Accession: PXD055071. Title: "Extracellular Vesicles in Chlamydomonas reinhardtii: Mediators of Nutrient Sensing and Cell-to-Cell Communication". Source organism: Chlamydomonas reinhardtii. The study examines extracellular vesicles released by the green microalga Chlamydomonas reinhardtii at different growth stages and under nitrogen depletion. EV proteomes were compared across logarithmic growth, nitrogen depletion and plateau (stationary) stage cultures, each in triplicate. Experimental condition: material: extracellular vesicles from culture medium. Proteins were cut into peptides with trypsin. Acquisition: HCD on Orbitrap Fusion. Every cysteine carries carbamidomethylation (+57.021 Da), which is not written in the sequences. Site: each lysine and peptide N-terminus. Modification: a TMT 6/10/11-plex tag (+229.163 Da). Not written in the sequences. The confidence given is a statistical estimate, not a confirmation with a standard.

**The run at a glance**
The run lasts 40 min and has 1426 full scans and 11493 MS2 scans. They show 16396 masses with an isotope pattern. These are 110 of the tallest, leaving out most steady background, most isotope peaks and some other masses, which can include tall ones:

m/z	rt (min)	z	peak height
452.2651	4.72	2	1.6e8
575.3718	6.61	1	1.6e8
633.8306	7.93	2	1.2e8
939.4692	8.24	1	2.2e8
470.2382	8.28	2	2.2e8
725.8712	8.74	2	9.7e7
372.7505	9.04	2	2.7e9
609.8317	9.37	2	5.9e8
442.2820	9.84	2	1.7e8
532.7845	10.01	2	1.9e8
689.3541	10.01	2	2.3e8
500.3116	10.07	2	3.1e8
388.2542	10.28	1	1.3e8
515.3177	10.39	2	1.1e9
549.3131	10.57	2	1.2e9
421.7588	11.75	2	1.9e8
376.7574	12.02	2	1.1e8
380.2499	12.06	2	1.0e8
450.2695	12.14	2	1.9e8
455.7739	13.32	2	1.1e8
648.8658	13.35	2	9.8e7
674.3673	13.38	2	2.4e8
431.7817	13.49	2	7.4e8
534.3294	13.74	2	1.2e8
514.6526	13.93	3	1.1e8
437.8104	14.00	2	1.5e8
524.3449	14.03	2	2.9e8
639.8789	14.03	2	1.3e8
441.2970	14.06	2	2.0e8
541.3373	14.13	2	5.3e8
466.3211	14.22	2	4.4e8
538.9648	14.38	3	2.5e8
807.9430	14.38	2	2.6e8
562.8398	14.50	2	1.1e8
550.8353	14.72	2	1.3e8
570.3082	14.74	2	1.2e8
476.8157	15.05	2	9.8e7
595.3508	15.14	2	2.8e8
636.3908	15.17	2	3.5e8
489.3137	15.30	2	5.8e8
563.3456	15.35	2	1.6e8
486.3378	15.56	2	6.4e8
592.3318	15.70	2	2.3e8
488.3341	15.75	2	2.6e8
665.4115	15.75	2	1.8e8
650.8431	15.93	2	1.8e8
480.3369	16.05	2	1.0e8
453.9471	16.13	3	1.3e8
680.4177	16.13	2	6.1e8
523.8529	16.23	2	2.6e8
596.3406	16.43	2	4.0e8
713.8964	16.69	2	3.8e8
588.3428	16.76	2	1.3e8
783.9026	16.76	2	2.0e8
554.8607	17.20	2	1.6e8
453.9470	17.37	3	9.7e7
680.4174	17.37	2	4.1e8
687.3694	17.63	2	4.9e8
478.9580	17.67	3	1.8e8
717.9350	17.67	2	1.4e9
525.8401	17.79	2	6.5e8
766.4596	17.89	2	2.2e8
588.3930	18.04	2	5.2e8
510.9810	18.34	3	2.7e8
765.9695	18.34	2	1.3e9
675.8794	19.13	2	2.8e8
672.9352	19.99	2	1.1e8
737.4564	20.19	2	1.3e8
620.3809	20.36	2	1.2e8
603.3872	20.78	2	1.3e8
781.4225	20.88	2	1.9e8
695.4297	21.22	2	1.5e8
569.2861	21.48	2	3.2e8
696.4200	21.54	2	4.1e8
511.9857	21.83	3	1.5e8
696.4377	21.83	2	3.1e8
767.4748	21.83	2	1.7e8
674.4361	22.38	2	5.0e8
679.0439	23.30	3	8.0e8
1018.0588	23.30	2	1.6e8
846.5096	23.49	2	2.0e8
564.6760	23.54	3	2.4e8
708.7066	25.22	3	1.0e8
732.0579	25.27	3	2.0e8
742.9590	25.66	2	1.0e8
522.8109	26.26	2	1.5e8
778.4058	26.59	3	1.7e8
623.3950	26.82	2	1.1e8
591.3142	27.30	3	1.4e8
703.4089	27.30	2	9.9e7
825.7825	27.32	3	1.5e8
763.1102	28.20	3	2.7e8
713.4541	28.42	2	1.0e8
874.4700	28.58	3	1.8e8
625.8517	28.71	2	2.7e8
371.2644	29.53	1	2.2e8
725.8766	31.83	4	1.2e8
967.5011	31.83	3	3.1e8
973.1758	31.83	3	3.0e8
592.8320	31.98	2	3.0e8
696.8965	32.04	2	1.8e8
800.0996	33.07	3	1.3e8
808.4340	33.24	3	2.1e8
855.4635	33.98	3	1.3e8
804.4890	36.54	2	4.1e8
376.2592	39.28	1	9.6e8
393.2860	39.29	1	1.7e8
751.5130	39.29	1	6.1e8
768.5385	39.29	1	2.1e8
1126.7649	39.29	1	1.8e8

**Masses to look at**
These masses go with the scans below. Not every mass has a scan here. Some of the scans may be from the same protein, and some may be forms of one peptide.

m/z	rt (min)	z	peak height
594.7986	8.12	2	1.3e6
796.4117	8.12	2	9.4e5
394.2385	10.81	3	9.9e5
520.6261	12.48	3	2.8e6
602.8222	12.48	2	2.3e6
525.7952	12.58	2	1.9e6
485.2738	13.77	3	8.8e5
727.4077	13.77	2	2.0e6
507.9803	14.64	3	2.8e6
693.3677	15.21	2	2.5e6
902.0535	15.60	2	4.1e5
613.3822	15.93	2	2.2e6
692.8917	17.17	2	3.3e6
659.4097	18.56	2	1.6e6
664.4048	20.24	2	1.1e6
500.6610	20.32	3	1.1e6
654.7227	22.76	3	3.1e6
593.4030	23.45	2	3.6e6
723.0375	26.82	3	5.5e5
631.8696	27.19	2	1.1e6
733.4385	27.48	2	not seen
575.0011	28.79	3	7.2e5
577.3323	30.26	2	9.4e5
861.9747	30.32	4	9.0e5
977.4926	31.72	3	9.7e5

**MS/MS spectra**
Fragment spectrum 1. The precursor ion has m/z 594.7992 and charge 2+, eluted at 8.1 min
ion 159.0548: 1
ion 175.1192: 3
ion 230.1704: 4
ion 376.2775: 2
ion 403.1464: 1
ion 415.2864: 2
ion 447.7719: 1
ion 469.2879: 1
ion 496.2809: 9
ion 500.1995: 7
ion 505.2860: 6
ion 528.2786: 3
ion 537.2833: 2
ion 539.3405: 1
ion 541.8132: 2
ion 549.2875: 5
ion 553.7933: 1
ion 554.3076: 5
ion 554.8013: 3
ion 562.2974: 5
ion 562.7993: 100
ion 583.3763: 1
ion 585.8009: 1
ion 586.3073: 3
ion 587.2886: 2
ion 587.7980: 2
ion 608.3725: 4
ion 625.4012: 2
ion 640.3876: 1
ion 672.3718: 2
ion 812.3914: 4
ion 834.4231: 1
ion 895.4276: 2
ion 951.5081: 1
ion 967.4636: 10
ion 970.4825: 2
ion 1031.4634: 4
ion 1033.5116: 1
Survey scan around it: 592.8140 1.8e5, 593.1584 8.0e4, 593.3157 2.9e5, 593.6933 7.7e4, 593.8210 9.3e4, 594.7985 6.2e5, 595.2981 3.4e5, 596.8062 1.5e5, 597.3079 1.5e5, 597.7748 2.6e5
Likeliest peptide: M(+15.99)GVRPPGDD
Estimated probability: 80%
Marked peaks:
562.80	precursor-CH4SO++
500.20	y5+
812.39	y8+
230.17	cleaved tag
528.28	b8++
672.37	b4-NH3+
625.40	b4-CH4SO+
585.80	precursor-H2O++
403.15	y4+

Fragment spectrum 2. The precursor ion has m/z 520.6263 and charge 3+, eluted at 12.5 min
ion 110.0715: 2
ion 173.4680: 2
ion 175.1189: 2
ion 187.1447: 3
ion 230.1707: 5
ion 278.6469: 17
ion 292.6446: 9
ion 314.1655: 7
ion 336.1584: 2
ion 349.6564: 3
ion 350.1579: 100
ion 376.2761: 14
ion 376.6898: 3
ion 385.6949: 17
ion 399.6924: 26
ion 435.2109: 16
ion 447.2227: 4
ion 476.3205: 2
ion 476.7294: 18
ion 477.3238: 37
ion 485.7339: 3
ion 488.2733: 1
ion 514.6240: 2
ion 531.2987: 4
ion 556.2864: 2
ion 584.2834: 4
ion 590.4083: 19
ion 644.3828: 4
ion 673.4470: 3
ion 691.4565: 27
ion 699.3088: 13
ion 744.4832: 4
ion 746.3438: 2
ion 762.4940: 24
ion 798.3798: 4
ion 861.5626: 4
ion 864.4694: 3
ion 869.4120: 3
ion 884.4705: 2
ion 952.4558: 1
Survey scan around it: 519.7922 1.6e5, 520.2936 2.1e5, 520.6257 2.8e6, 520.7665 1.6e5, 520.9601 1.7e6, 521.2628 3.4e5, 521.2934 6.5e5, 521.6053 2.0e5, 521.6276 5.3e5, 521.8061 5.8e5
Likeliest peptide: GCHDVATLTK
Estimated probability: 99%
Marked peaks:
350.16	b4++
477.32	y2+
691.46	y4+
399.69	b5++
762.49	y5+
590.41	y3+
476.73	b7-H2O++
435.21	b6++
376.28	y1+
699.31	b4+
292.64	b3++
230.17	cleaved tag
744.48	y5-H2O+
447.22	b2+
798.38	b5+
584.28	b3+
861.56	y6+
869.41	b6+
485.73	b7++
673.45	y4-H2O+
110.07	imm H
514.62	precursor-H2O+++
556.29	a3+
952.46	b7-H2O+

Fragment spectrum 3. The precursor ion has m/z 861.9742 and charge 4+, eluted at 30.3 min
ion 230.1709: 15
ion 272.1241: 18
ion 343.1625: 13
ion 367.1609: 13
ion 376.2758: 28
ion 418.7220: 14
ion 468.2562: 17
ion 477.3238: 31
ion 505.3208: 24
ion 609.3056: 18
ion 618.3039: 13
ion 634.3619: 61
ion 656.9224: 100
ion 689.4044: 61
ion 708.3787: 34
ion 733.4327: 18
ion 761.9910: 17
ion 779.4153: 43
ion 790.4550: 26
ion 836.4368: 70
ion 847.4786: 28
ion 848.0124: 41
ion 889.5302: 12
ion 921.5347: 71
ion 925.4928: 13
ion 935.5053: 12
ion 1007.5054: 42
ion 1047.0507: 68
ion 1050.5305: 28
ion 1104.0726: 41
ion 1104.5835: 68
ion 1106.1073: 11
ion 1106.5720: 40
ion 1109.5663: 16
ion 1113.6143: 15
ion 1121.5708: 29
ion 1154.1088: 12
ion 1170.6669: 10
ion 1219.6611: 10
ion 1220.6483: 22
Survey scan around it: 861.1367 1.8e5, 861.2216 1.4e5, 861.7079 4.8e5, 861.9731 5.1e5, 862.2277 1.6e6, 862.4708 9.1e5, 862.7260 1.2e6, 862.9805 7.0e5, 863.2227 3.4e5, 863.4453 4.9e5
Likeliest peptide: AALSIGNVKPLGDM(+15.99)PEGTIVCNVEEK
Estimated probability: 90%
Marked peaks:
656.92	b9++
921.53	b14++
634.36	y3+
1007.51	y6+
848.01	b13++
1106.57	y7+
847.48	y5+
376.28	y1+
505.32	y2+
733.43	y4+
761.99	b11++
1113.61	b18++
230.17	cleaved tag
343.16	int(NVE)
1219.66	y8+

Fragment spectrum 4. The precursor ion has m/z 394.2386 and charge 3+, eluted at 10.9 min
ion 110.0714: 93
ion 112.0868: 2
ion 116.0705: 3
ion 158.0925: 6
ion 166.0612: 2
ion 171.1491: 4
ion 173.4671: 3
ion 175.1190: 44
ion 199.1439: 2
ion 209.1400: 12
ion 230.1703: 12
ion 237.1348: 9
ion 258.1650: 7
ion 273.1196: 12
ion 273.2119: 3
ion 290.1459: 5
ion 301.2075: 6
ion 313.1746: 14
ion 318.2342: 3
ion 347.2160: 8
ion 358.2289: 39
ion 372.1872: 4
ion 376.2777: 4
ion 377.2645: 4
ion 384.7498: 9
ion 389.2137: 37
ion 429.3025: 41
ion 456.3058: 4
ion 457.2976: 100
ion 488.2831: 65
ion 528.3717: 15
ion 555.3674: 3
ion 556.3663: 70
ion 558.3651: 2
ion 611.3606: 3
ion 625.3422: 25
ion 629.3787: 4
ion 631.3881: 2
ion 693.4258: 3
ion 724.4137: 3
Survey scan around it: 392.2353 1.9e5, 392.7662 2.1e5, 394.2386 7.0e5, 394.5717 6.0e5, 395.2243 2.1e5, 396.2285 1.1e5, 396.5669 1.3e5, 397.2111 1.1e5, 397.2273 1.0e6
Likeliest peptide: AGVVHVVDR
Estimated probability: 99%
Marked peaks:
457.30	b3+
110.07	imm H
556.37	b4+
488.28	y4+
175.12	y1+
429.30	a3+
358.23	b2+
389.21	y3+
625.34	y5+
528.37	a4+
313.17	y5++
209.14	int(VH-CO)
230.17	cleaved tag
273.12	y2-NH3+
237.13	int(VH)
347.22	b5++
301.21	b1+
158.09	y1-NH3+
290.15	y2+
171.15	int(VV-CO)
372.19	y3-NH3+
724.41	y6+
693.43	b5+
273.21	a1+
112.09	imm R-NH3
199.14	int(VV)

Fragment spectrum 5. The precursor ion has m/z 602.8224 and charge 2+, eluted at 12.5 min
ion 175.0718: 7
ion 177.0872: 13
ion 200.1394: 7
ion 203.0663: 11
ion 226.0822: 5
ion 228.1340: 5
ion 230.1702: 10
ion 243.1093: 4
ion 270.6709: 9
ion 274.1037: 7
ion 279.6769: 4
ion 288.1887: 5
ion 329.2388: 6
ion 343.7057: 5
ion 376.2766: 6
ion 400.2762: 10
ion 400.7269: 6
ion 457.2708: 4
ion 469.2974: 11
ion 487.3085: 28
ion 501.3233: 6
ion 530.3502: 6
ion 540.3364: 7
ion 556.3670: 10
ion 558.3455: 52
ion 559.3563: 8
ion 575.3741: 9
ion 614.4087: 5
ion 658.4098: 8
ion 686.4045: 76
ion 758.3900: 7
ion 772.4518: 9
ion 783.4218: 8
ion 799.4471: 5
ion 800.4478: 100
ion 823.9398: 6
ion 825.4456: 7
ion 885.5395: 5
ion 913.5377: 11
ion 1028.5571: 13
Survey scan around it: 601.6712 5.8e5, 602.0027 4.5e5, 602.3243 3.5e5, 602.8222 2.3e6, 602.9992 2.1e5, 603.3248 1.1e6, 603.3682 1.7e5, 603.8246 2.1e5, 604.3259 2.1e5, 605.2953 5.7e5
Likeliest peptide: VASAQNIDSA
Estimated probability: 98%
Marked peaks:
800.45	b6+
686.40	b5+
558.35	b4+
487.31	b3+
1028.56	b8+
177.09	y2+
469.30	b3-H2O+
913.54	b7+
203.07	int(DS)
230.17	cleaved tag
400.28	b2+
772.45	a6+
658.41	a5+
783.42	b6-NH3+
200.14	int(NI-CO)
540.34	b4-H2O+
274.10	y3-H2O+
175.07	int(DS-CO)
530.35	a4+
329.24	b1+
885.54	a7+
228.13	int(NI)
243.11	int(QN)

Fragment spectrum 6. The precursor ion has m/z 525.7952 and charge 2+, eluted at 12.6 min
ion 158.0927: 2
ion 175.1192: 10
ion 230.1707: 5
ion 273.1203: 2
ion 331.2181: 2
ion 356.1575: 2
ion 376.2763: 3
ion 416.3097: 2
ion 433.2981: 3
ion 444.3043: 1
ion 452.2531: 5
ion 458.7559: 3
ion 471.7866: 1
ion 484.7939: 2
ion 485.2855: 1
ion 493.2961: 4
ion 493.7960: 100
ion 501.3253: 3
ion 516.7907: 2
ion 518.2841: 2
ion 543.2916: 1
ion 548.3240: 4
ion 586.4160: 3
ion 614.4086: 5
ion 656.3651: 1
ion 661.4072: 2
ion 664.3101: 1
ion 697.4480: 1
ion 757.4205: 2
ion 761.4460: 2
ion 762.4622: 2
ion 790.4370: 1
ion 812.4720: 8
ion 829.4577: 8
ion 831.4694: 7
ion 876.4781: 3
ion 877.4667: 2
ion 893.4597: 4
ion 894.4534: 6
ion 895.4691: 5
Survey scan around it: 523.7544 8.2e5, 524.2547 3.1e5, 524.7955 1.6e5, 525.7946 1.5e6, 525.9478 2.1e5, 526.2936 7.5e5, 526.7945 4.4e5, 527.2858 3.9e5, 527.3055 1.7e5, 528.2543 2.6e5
Likeliest peptide: TIGLM(+15.99)DR
Estimated probability: 99%
Marked peaks:
493.80	precursor-CH4SO++
175.12	y1+
812.47	b6-CH4SO+
614.41	b4+
230.17	cleaved tag
501.33	b3+
586.42	a4+
876.48	b6+
331.22	b1+
516.79	precursor-H2O++
273.12	y2-NH3+
416.31	a2+
761.45	b5+
158.09	y1-NH3+
697.45	b5-CH4SO+
543.29	y5-CH4SO+
444.30	b2+

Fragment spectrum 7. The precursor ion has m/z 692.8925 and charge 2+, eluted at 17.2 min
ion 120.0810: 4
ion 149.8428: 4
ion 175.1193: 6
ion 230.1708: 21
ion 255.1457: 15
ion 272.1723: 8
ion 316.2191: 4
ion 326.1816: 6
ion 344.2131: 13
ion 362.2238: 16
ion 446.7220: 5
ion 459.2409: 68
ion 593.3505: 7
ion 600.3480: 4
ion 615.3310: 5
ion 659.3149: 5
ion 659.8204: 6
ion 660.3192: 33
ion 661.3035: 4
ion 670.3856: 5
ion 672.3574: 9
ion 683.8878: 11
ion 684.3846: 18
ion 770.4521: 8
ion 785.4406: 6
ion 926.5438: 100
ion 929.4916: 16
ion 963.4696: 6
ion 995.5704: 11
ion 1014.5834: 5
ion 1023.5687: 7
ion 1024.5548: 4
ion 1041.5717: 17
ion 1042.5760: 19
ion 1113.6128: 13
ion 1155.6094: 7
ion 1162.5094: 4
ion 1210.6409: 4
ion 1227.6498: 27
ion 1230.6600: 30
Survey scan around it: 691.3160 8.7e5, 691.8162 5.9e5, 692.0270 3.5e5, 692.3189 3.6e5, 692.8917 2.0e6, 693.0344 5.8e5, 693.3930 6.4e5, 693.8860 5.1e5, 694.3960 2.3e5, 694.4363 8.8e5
Likeliest peptide: NN(+0.98)GVGISGIAPR
Estimated probability: 99%
Marked peaks:
926.54	y10+
459.24	b2+
230.17	cleaved tag
1042.58	b9+
684.38	precursor-NH3++
1041.57	y11+
929.49	b8+
255.15	y2-NH3+
1113.61	b10+
344.21	b1+
683.89	precursor-H2O++
672.36	b5+
272.17	y2+
770.45	y8+
1023.57	y11-H2O+
785.44	b6+
175.12	y1+
326.18	y3-NH3+
1014.58	a9+
615.33	b4+
600.35	y6+
316.22	a1+

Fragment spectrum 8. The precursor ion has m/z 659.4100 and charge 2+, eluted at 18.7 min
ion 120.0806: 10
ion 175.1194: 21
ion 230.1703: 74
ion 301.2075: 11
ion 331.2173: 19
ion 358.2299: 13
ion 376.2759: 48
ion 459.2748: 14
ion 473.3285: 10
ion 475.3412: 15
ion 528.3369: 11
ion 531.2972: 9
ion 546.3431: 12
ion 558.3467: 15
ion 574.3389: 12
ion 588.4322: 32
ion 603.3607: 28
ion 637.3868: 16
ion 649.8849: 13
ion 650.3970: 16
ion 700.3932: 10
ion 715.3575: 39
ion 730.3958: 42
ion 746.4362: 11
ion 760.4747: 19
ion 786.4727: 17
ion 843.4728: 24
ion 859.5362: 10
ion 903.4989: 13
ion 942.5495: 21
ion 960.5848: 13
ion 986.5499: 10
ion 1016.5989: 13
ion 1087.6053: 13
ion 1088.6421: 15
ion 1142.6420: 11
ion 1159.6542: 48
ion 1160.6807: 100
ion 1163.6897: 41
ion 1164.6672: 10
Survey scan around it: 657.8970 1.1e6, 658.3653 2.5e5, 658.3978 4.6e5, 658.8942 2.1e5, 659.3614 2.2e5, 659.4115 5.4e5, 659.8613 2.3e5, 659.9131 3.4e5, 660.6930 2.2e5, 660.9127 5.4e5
Likeliest peptide: GATVGDIVK
Estimated probability: 99%
Marked peaks:
230.17	cleaved tag
376.28	y1+
730.40	b6+
588.43	y3+
843.47	b7+
942.55	b8+
760.47	y5+
650.40	precursor-H2O++
475.34	y2+
558.35	b4+
459.27	b3+
358.23	b2+
960.58	y7+
859.54	y6+

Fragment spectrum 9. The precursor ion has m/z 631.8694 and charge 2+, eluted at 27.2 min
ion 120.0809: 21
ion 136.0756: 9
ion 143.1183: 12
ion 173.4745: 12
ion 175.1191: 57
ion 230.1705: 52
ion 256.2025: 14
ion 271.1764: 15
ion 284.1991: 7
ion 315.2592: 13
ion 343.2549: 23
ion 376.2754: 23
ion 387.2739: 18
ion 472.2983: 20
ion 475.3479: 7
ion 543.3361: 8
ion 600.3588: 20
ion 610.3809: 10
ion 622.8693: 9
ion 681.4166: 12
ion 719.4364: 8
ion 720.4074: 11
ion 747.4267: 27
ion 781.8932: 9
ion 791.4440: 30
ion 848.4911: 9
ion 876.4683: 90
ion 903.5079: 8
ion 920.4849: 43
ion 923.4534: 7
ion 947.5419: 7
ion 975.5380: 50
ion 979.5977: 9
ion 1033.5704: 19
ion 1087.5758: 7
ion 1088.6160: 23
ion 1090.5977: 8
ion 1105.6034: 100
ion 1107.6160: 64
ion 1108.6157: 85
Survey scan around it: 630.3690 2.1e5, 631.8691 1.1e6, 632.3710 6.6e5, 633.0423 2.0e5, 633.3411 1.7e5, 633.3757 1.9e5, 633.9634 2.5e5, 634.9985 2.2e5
Likeliest peptide: LEAGFEVLR
Estimated probability: 99%
Marked peaks:
876.47	b6+
175.12	y1+
230.17	cleaved tag
975.54	b7+
920.48	y8+
791.44	y7+
747.43	b5+
1088.62	b8+
343.25	b1+
120.08	imm F
472.30	b2+
600.36	b4+
387.27	y3+
271.18	y2-NH3+
315.26	a1+
720.41	y6+
622.87	precursor-H2O++
719.44	a5+
543.34	b3+
947.54	a7+

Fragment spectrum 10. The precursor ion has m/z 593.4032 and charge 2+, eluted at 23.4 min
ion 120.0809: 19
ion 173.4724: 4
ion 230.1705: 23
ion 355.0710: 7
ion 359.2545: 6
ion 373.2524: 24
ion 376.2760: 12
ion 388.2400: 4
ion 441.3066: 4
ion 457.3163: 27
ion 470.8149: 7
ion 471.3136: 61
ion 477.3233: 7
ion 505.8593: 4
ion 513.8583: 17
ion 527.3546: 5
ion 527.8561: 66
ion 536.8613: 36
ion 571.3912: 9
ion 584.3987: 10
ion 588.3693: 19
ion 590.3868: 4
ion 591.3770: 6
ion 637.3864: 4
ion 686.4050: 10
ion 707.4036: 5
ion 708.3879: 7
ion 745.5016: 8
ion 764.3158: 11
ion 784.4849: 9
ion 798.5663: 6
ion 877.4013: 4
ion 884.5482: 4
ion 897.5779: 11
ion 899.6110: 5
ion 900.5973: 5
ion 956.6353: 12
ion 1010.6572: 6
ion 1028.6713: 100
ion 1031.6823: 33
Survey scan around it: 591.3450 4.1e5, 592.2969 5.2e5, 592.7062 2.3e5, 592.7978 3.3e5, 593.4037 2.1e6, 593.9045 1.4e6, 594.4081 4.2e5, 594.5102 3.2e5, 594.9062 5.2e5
Likeliest peptide: not identified

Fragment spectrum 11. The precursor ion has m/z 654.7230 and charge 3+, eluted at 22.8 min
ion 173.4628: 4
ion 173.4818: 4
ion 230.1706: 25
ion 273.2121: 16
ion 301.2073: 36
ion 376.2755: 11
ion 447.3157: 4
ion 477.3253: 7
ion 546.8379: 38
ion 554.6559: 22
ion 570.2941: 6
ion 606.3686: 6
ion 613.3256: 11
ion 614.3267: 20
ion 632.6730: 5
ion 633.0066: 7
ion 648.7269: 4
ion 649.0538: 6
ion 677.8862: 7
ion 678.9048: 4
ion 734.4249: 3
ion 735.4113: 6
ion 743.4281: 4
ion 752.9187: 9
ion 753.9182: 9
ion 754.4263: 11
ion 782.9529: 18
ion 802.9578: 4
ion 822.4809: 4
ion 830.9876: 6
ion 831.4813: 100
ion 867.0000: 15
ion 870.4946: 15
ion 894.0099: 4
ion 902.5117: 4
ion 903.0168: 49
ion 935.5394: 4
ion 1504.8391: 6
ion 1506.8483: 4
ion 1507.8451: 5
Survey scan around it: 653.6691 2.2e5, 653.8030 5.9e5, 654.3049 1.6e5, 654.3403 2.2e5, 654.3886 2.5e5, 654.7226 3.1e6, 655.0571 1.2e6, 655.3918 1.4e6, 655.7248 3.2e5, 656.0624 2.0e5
Likeliest peptide: APPLFDKEETK
Estimated probability: 99%
Marked peaks:
831.48	y10++
546.84	y5++
301.21	b1+
230.17	cleaved tag
554.66	y10+++
782.95	y9++
273.21	a1+
870.49	b6+
376.28	y1+
477.33	y2+
677.89	y7++
649.05	precursor-NH3+++
606.37	y3+
735.41	y4+
570.29	int(PPLFD)
648.73	precursor-H2O+++
743.43	b9++
678.90	b8++
822.48	y10-H2O++
734.42	y8++

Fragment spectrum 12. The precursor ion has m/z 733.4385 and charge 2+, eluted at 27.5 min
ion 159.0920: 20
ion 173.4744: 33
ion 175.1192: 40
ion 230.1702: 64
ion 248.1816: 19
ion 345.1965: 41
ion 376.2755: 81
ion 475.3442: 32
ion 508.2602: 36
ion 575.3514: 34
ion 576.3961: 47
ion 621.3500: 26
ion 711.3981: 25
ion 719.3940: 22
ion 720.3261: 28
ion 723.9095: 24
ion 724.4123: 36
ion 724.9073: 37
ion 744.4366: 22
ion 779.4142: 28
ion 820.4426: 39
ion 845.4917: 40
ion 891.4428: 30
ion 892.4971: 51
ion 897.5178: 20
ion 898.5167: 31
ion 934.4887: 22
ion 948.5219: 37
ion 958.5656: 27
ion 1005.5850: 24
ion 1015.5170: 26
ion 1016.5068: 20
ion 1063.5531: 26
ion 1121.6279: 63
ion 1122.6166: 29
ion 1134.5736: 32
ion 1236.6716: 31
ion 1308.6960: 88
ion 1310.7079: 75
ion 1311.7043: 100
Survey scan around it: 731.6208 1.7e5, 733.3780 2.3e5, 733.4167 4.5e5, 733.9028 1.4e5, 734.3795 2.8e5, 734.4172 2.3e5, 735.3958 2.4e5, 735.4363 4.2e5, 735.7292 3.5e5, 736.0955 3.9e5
Likeliest peptide: QELVDYLK
Estimated probability: 55%
Marked peaks:
376.28	y1+
230.17	cleaved tag

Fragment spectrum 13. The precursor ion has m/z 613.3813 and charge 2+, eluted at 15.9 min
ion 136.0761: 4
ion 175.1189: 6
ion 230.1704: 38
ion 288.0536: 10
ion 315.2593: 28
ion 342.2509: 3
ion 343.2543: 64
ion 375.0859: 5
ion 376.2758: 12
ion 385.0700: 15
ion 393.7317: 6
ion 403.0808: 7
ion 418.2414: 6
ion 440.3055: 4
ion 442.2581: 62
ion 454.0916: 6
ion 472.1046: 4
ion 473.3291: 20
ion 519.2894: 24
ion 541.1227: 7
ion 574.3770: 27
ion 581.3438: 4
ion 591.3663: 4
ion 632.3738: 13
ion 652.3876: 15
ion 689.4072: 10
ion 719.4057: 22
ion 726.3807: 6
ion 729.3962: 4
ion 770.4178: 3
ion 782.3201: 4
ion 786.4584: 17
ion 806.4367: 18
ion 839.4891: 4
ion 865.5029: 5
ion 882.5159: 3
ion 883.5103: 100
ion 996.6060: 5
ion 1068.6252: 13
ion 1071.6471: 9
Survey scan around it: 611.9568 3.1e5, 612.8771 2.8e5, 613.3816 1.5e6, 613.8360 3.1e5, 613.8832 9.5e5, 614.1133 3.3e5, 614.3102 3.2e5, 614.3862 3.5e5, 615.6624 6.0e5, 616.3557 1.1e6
Likeliest peptide: LPPDTPK
Estimated probability: 95%
Marked peaks:
883.51	y6+
343.25	b1+
442.26	y6++
230.17	cleaved tag
315.26	a1+
574.38	y3+
473.33	y2+
786.46	y5+
652.39	b4+
376.28	y1+
689.41	y4+
393.73	y5++
865.50	y6-H2O+
440.31	b2+

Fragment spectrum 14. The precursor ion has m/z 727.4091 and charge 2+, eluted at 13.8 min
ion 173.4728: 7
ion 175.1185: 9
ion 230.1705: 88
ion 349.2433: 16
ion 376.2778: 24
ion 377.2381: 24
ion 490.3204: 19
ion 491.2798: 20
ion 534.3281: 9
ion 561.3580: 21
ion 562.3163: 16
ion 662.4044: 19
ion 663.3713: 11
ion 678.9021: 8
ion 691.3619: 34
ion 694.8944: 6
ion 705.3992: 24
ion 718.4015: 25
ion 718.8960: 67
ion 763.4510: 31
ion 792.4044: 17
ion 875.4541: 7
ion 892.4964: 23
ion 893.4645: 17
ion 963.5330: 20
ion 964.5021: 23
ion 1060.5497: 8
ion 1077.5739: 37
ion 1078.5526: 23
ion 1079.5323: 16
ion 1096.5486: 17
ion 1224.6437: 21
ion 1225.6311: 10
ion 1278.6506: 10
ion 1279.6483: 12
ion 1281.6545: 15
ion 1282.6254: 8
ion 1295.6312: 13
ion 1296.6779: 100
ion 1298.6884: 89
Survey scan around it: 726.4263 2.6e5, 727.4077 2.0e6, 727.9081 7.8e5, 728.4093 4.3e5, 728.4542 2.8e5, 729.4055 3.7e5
Likeliest peptide: FNAETTANK
Estimated probability: 99%
Marked peaks:
230.17	cleaved tag
718.90	precursor-NH3++
1077.57	y8+
691.36	b4+
763.45	y5+
718.40	precursor-H2O++
377.24	b1+
376.28	y1+
964.50	b7+
1078.55	b8+
892.50	y6+
561.36	y3+
491.28	b2+
963.53	y7+
662.40	y4+
490.32	y2+
792.40	b5+
893.46	b6+
562.32	b3+
349.24	a1+
663.37	a4+
534.33	a3+
1060.55	y8-NH3+
875.45	b6-H2O+

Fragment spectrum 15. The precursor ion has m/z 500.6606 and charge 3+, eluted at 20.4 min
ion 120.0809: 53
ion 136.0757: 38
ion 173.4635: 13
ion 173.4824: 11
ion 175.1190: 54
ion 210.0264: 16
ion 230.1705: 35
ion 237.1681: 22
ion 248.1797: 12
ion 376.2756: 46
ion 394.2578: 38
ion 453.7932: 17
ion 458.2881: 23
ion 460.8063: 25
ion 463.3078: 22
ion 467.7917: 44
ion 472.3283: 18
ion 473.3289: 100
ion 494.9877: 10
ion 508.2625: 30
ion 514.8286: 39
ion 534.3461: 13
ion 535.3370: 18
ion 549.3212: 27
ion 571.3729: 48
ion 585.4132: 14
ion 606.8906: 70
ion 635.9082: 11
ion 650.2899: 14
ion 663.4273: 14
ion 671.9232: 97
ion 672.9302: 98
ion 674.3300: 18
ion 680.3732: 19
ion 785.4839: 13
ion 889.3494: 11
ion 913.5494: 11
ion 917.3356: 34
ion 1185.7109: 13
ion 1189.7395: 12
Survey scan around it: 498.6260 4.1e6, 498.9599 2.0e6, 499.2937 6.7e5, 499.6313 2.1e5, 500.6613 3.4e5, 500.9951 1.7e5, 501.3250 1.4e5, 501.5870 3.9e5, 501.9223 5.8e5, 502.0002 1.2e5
Likeliest peptide: KQAELLAIR
Estimated probability: 99%
Marked peaks:
606.89	b7++
175.12	y1+
571.37	b6++
514.83	b5++
230.17	cleaved tag
458.29	b4++
472.33	y4+
663.43	b8++
585.41	y5+
785.48	y7+
913.55	y8+
494.99	precursor-NH3+++

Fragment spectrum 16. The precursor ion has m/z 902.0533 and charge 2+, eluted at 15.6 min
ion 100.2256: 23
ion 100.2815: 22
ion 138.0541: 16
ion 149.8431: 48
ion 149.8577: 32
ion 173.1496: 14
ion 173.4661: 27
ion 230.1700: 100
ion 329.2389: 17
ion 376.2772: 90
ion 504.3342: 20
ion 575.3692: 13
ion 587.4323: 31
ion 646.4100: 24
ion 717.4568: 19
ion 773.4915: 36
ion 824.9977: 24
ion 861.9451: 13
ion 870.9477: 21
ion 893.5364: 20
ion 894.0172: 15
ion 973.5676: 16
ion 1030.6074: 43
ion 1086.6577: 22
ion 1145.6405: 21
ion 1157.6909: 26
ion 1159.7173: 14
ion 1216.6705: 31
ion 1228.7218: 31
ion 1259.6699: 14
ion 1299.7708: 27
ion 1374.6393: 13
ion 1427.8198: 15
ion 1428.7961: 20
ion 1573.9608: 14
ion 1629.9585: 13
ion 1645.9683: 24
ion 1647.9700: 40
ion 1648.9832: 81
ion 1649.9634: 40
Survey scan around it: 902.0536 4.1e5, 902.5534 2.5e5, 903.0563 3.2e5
Likeliest peptide: KAIEDAAAAGAK
Estimated probability: 99%
Marked peaks:
230.17	cleaved tag
376.28	y1+
587.43	b1+
1228.72	b8+
1216.67	y11+
1299.77	b9+
1157.69	b7+
646.41	y5+
1086.66	b6+
1145.64	y10+
504.33	y3+
893.54	precursor-NH3++
717.46	y6+
1427.82	b11+
575.37	y4+

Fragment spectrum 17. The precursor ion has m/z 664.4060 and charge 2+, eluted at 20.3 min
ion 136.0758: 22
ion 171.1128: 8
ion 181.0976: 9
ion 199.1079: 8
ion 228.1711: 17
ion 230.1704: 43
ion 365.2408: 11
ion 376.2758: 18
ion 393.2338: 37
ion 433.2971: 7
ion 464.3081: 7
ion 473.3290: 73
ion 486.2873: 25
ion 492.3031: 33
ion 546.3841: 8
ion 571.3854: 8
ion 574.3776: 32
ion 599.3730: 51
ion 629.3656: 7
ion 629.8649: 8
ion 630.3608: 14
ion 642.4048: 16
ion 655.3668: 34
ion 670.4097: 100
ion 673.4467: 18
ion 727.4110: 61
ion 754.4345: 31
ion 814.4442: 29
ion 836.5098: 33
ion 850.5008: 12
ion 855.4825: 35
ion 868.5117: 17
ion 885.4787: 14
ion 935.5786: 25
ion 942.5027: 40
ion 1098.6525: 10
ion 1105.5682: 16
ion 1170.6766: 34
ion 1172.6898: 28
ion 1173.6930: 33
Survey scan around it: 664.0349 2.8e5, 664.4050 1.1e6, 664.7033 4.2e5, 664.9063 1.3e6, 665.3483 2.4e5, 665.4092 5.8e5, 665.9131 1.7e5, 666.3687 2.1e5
Likeliest peptide: YVYVTPK
Estimated probability: 99%
Marked peaks:
473.33	y2+
230.17	cleaved tag
393.23	b1+
855.48	b5+
655.37	b3+
836.51	y5+
492.30	b2+
574.38	y3+
754.43	b4+
935.58	y6+
136.08	imm Y
376.28	y1+
673.45	y4+
365.24	a1+
464.31	a2+

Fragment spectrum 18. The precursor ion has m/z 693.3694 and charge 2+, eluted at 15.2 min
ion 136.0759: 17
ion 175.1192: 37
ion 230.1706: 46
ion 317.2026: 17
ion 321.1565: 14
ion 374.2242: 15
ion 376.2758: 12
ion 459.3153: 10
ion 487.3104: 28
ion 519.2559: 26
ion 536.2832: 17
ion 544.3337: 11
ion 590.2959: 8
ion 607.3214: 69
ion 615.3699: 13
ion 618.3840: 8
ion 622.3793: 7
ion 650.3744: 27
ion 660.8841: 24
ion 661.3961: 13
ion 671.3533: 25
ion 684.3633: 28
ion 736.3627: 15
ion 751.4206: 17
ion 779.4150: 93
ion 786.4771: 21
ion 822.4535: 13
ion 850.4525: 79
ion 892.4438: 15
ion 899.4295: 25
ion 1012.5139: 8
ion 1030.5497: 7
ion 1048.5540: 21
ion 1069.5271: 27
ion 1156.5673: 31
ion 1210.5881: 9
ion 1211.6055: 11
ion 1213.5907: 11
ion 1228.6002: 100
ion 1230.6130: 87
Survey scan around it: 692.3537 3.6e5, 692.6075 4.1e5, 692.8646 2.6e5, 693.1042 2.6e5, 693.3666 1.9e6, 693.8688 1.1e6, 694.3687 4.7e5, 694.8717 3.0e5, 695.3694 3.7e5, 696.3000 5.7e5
Likeliest peptide: SGLYEAPTYR
Estimated probability: 99%
Marked peaks:
779.42	b5+
850.45	b6+
607.32	y5+
230.17	cleaved tag
175.12	y1+
487.31	b3+
684.36	precursor-H2O++
1069.53	y9+
650.37	b4+
519.26	y4-NH3+
899.43	y7+
1048.55	b8+
317.20	b1+
536.28	y4+
136.08	imm Y
751.42	a5+
736.36	y6+
374.22	b2+
321.16	y2-NH3+
822.45	a6+
1211.61	b9+
459.32	a3+
590.30	y5-NH3+
1012.51	y8+
1030.55	b8-H2O+
622.38	a4+

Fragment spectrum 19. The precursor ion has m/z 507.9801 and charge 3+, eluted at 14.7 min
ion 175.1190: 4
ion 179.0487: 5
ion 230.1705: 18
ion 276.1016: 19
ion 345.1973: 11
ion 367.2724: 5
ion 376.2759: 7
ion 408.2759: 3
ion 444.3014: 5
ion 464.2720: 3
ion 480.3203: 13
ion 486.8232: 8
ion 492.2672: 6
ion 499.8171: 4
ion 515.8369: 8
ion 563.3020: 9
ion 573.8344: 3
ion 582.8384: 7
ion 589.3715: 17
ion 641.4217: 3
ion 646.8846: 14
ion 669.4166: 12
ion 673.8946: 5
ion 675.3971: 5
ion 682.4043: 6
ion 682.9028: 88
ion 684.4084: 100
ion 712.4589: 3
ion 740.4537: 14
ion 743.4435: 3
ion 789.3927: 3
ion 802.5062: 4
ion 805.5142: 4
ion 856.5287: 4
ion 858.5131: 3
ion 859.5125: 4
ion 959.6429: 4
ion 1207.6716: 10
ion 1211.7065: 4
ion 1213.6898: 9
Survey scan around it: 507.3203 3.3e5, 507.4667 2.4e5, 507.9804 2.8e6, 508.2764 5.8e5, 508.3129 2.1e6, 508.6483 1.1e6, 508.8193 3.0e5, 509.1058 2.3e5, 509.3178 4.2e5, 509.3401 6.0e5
Likeliest peptide: DFAPEKK
Estimated probability: 80%
Marked peaks:
230.17	cleaved tag
589.37	y6++
480.32	y4++
345.20	b1+
563.30	b3+
515.84	y5++
376.28	y1+
492.27	b2+
367.27	y2++
959.64	y4+
789.39	b5+
464.27	a2+
573.83	b6++

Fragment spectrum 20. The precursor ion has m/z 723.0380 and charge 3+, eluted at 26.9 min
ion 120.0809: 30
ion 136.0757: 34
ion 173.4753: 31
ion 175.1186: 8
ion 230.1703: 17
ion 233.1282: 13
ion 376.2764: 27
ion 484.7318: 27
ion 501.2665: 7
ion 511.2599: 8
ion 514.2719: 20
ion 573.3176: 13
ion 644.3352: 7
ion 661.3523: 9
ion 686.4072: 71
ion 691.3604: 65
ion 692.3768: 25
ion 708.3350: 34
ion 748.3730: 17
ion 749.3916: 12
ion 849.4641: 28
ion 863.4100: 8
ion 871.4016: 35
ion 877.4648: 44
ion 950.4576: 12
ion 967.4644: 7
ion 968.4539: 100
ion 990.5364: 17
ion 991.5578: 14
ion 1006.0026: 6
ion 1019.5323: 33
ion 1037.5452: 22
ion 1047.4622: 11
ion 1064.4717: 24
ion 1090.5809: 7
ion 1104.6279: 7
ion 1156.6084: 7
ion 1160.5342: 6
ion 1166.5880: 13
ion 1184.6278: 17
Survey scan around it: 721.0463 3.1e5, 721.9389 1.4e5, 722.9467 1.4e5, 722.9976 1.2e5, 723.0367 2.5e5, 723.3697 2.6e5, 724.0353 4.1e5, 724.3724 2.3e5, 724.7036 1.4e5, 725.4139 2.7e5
Likeliest peptide: YLGEGQLLNSDSFPGNAR
Estimated probability: 99%
Marked peaks:
877.46	b6+
136.08	imm Y
120.08	imm F
849.46	a6+
692.38	b4+
1064.47	y10+
514.27	y5+
230.17	cleaved tag
748.37	y7+
990.54	b7+
749.39	b5+
1047.46	y10-NH3+
661.35	y6+
863.41	y8+
175.12	y1+
1160.53	y11-NH3+

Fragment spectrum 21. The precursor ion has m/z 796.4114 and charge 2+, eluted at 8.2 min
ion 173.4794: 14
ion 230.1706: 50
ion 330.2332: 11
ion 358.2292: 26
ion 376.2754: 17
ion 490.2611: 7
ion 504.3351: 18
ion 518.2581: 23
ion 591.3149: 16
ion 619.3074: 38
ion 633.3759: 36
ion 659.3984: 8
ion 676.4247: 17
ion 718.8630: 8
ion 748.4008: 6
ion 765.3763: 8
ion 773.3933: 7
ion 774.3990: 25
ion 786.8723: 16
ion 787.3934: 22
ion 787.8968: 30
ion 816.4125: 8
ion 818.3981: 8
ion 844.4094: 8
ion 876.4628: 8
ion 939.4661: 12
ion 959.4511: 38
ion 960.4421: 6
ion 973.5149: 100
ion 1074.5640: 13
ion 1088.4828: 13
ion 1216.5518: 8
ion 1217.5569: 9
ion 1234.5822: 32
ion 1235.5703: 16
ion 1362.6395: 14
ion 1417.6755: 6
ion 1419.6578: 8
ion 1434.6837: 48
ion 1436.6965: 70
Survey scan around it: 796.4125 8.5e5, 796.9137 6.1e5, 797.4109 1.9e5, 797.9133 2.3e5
Likeliest peptide: QCTPGADEQK
Estimated probability: 99%
Marked peaks:
973.51	y7+
230.17	cleaved tag
619.31	b3+
959.45	b7+
633.38	y3+
1234.58	y9+
787.90	precursor-NH3++
358.23	b1+
518.26	b2+
504.34	y2+
376.28	y1+
591.31	a3+
1074.56	y8+
1088.48	b8+
330.23	a1+
1217.56	y9-NH3+
1216.55	b9+
876.46	y6+
844.41	b6+
490.26	a2+
748.40	y4+

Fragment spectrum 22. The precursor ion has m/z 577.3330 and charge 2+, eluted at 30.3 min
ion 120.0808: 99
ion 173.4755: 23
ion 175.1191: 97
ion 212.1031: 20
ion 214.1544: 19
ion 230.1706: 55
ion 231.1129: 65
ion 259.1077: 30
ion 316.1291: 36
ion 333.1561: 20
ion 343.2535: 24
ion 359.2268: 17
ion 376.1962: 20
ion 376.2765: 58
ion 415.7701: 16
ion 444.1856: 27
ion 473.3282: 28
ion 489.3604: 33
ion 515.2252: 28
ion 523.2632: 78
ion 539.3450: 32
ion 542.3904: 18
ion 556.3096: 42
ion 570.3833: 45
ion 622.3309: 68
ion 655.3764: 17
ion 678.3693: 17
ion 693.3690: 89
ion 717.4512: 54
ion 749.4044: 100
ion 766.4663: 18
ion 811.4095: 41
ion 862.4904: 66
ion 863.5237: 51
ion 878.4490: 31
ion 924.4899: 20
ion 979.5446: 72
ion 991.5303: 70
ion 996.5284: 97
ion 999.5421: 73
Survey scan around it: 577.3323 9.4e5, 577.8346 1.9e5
Likeliest peptide: LGGIFFDR
Estimated probability: 95%
Marked peaks:
120.08	imm F
175.12	y1+
979.54	b7+
230.17	cleaved tag
717.45	b5+
570.38	b4+
811.41	y7+
343.25	b1+
542.39	a4+

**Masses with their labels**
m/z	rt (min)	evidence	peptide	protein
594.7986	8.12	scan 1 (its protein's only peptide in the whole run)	M(+15.99)GVRPPGDD (uncertain)	Uncharacterized protein (A0A2K3DCH3), if the peptide is right (rests on one peptide)
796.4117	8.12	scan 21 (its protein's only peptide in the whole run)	QCTPGADEQK	Uncharacterized protein (A0A2K3D9P4) (rests on one peptide)
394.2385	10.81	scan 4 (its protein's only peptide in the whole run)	AGVVHVVDR	FAS1 domain-containing protein (A0A2K3CW59) (rests on one peptide)
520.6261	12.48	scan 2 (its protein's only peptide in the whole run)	GCHDVATLTK	Pherophorin domain-containing protein (A0A2K3DGR9) (rests on one peptide)
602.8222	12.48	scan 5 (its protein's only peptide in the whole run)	VASAQNIDSA	Uncharacterized protein (A8J3W1) (rests on one peptide)
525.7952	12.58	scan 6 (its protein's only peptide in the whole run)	TIGLM(+15.99)DR	Nucleotide-diphospho-sugar transferase domain-containing protein (A8I3B1) (rests on one peptide)
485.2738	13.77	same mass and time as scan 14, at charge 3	FNAETTANK	ODA2
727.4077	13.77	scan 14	FNAETTANK	ODA2
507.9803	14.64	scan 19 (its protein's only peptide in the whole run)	DFAPEKK (uncertain)	peptidylprolyl isomerase (A8IRU6), if the peptide is right (rests on one peptide)
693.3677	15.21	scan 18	SGLYEAPTYR	a variant or close relative of ODA2
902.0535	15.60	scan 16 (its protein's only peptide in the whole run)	KAIEDAAAAGAK	CN hydrolase domain-containing protein (A0A2K3D7T0) (rests on one peptide)
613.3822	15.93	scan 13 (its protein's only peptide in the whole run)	LPPDTPK	acetyl-CoA carboxytransferase (A8J646) (rests on one peptide)
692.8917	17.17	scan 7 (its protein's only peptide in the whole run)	NN(+0.98)GVGISGIAPR	Peptidase S8/S53 domain-containing protein (A0A2K3CUS3) (rests on one peptide)
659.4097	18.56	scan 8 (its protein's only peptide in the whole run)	GATVGDIVK	CR057 protein (Q84X74) (rests on one peptide)
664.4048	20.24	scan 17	YVYVTPK	ODA2
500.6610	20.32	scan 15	KQAELLAIR	ODA2
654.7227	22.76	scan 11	APPLFDKEETK	ODA2
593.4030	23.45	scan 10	unknown	-
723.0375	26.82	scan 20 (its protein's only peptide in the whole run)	YLGEGQLLNSDSFPGNAR	NADP-dependent glyceraldehyde-3-phosphate dehydrogenase (A0A2K3D5S6) (rests on one peptide)
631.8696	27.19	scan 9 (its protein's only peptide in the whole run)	LEAGFEVLR	EF-hand domain-containing protein (A0A2K3DRD3) (rests on one peptide)
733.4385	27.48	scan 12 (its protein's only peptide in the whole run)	QELVDYLK (uncertain)	Glutamate--cysteine ligase (A8IA77), if the peptide is right (rests on one peptide)
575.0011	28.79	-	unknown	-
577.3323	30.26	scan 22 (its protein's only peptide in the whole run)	LGGIFFDR	Amine oxidase domain-containing protein (A0A2K3D5G7) (rests on one peptide)
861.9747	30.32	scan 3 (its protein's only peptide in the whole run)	AALSIGNVKPLGDM(+15.99)PEGTIVCNVEEK	Uncharacterized protein (A0A2K3D552) (rests on one peptide)
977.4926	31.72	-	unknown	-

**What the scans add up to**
- Scans 11, 14, 15, 17 and 18: 5 peptides of Dynein gamma chain, flagellar outer arm (ODA2, Q39575) or of its close relatives.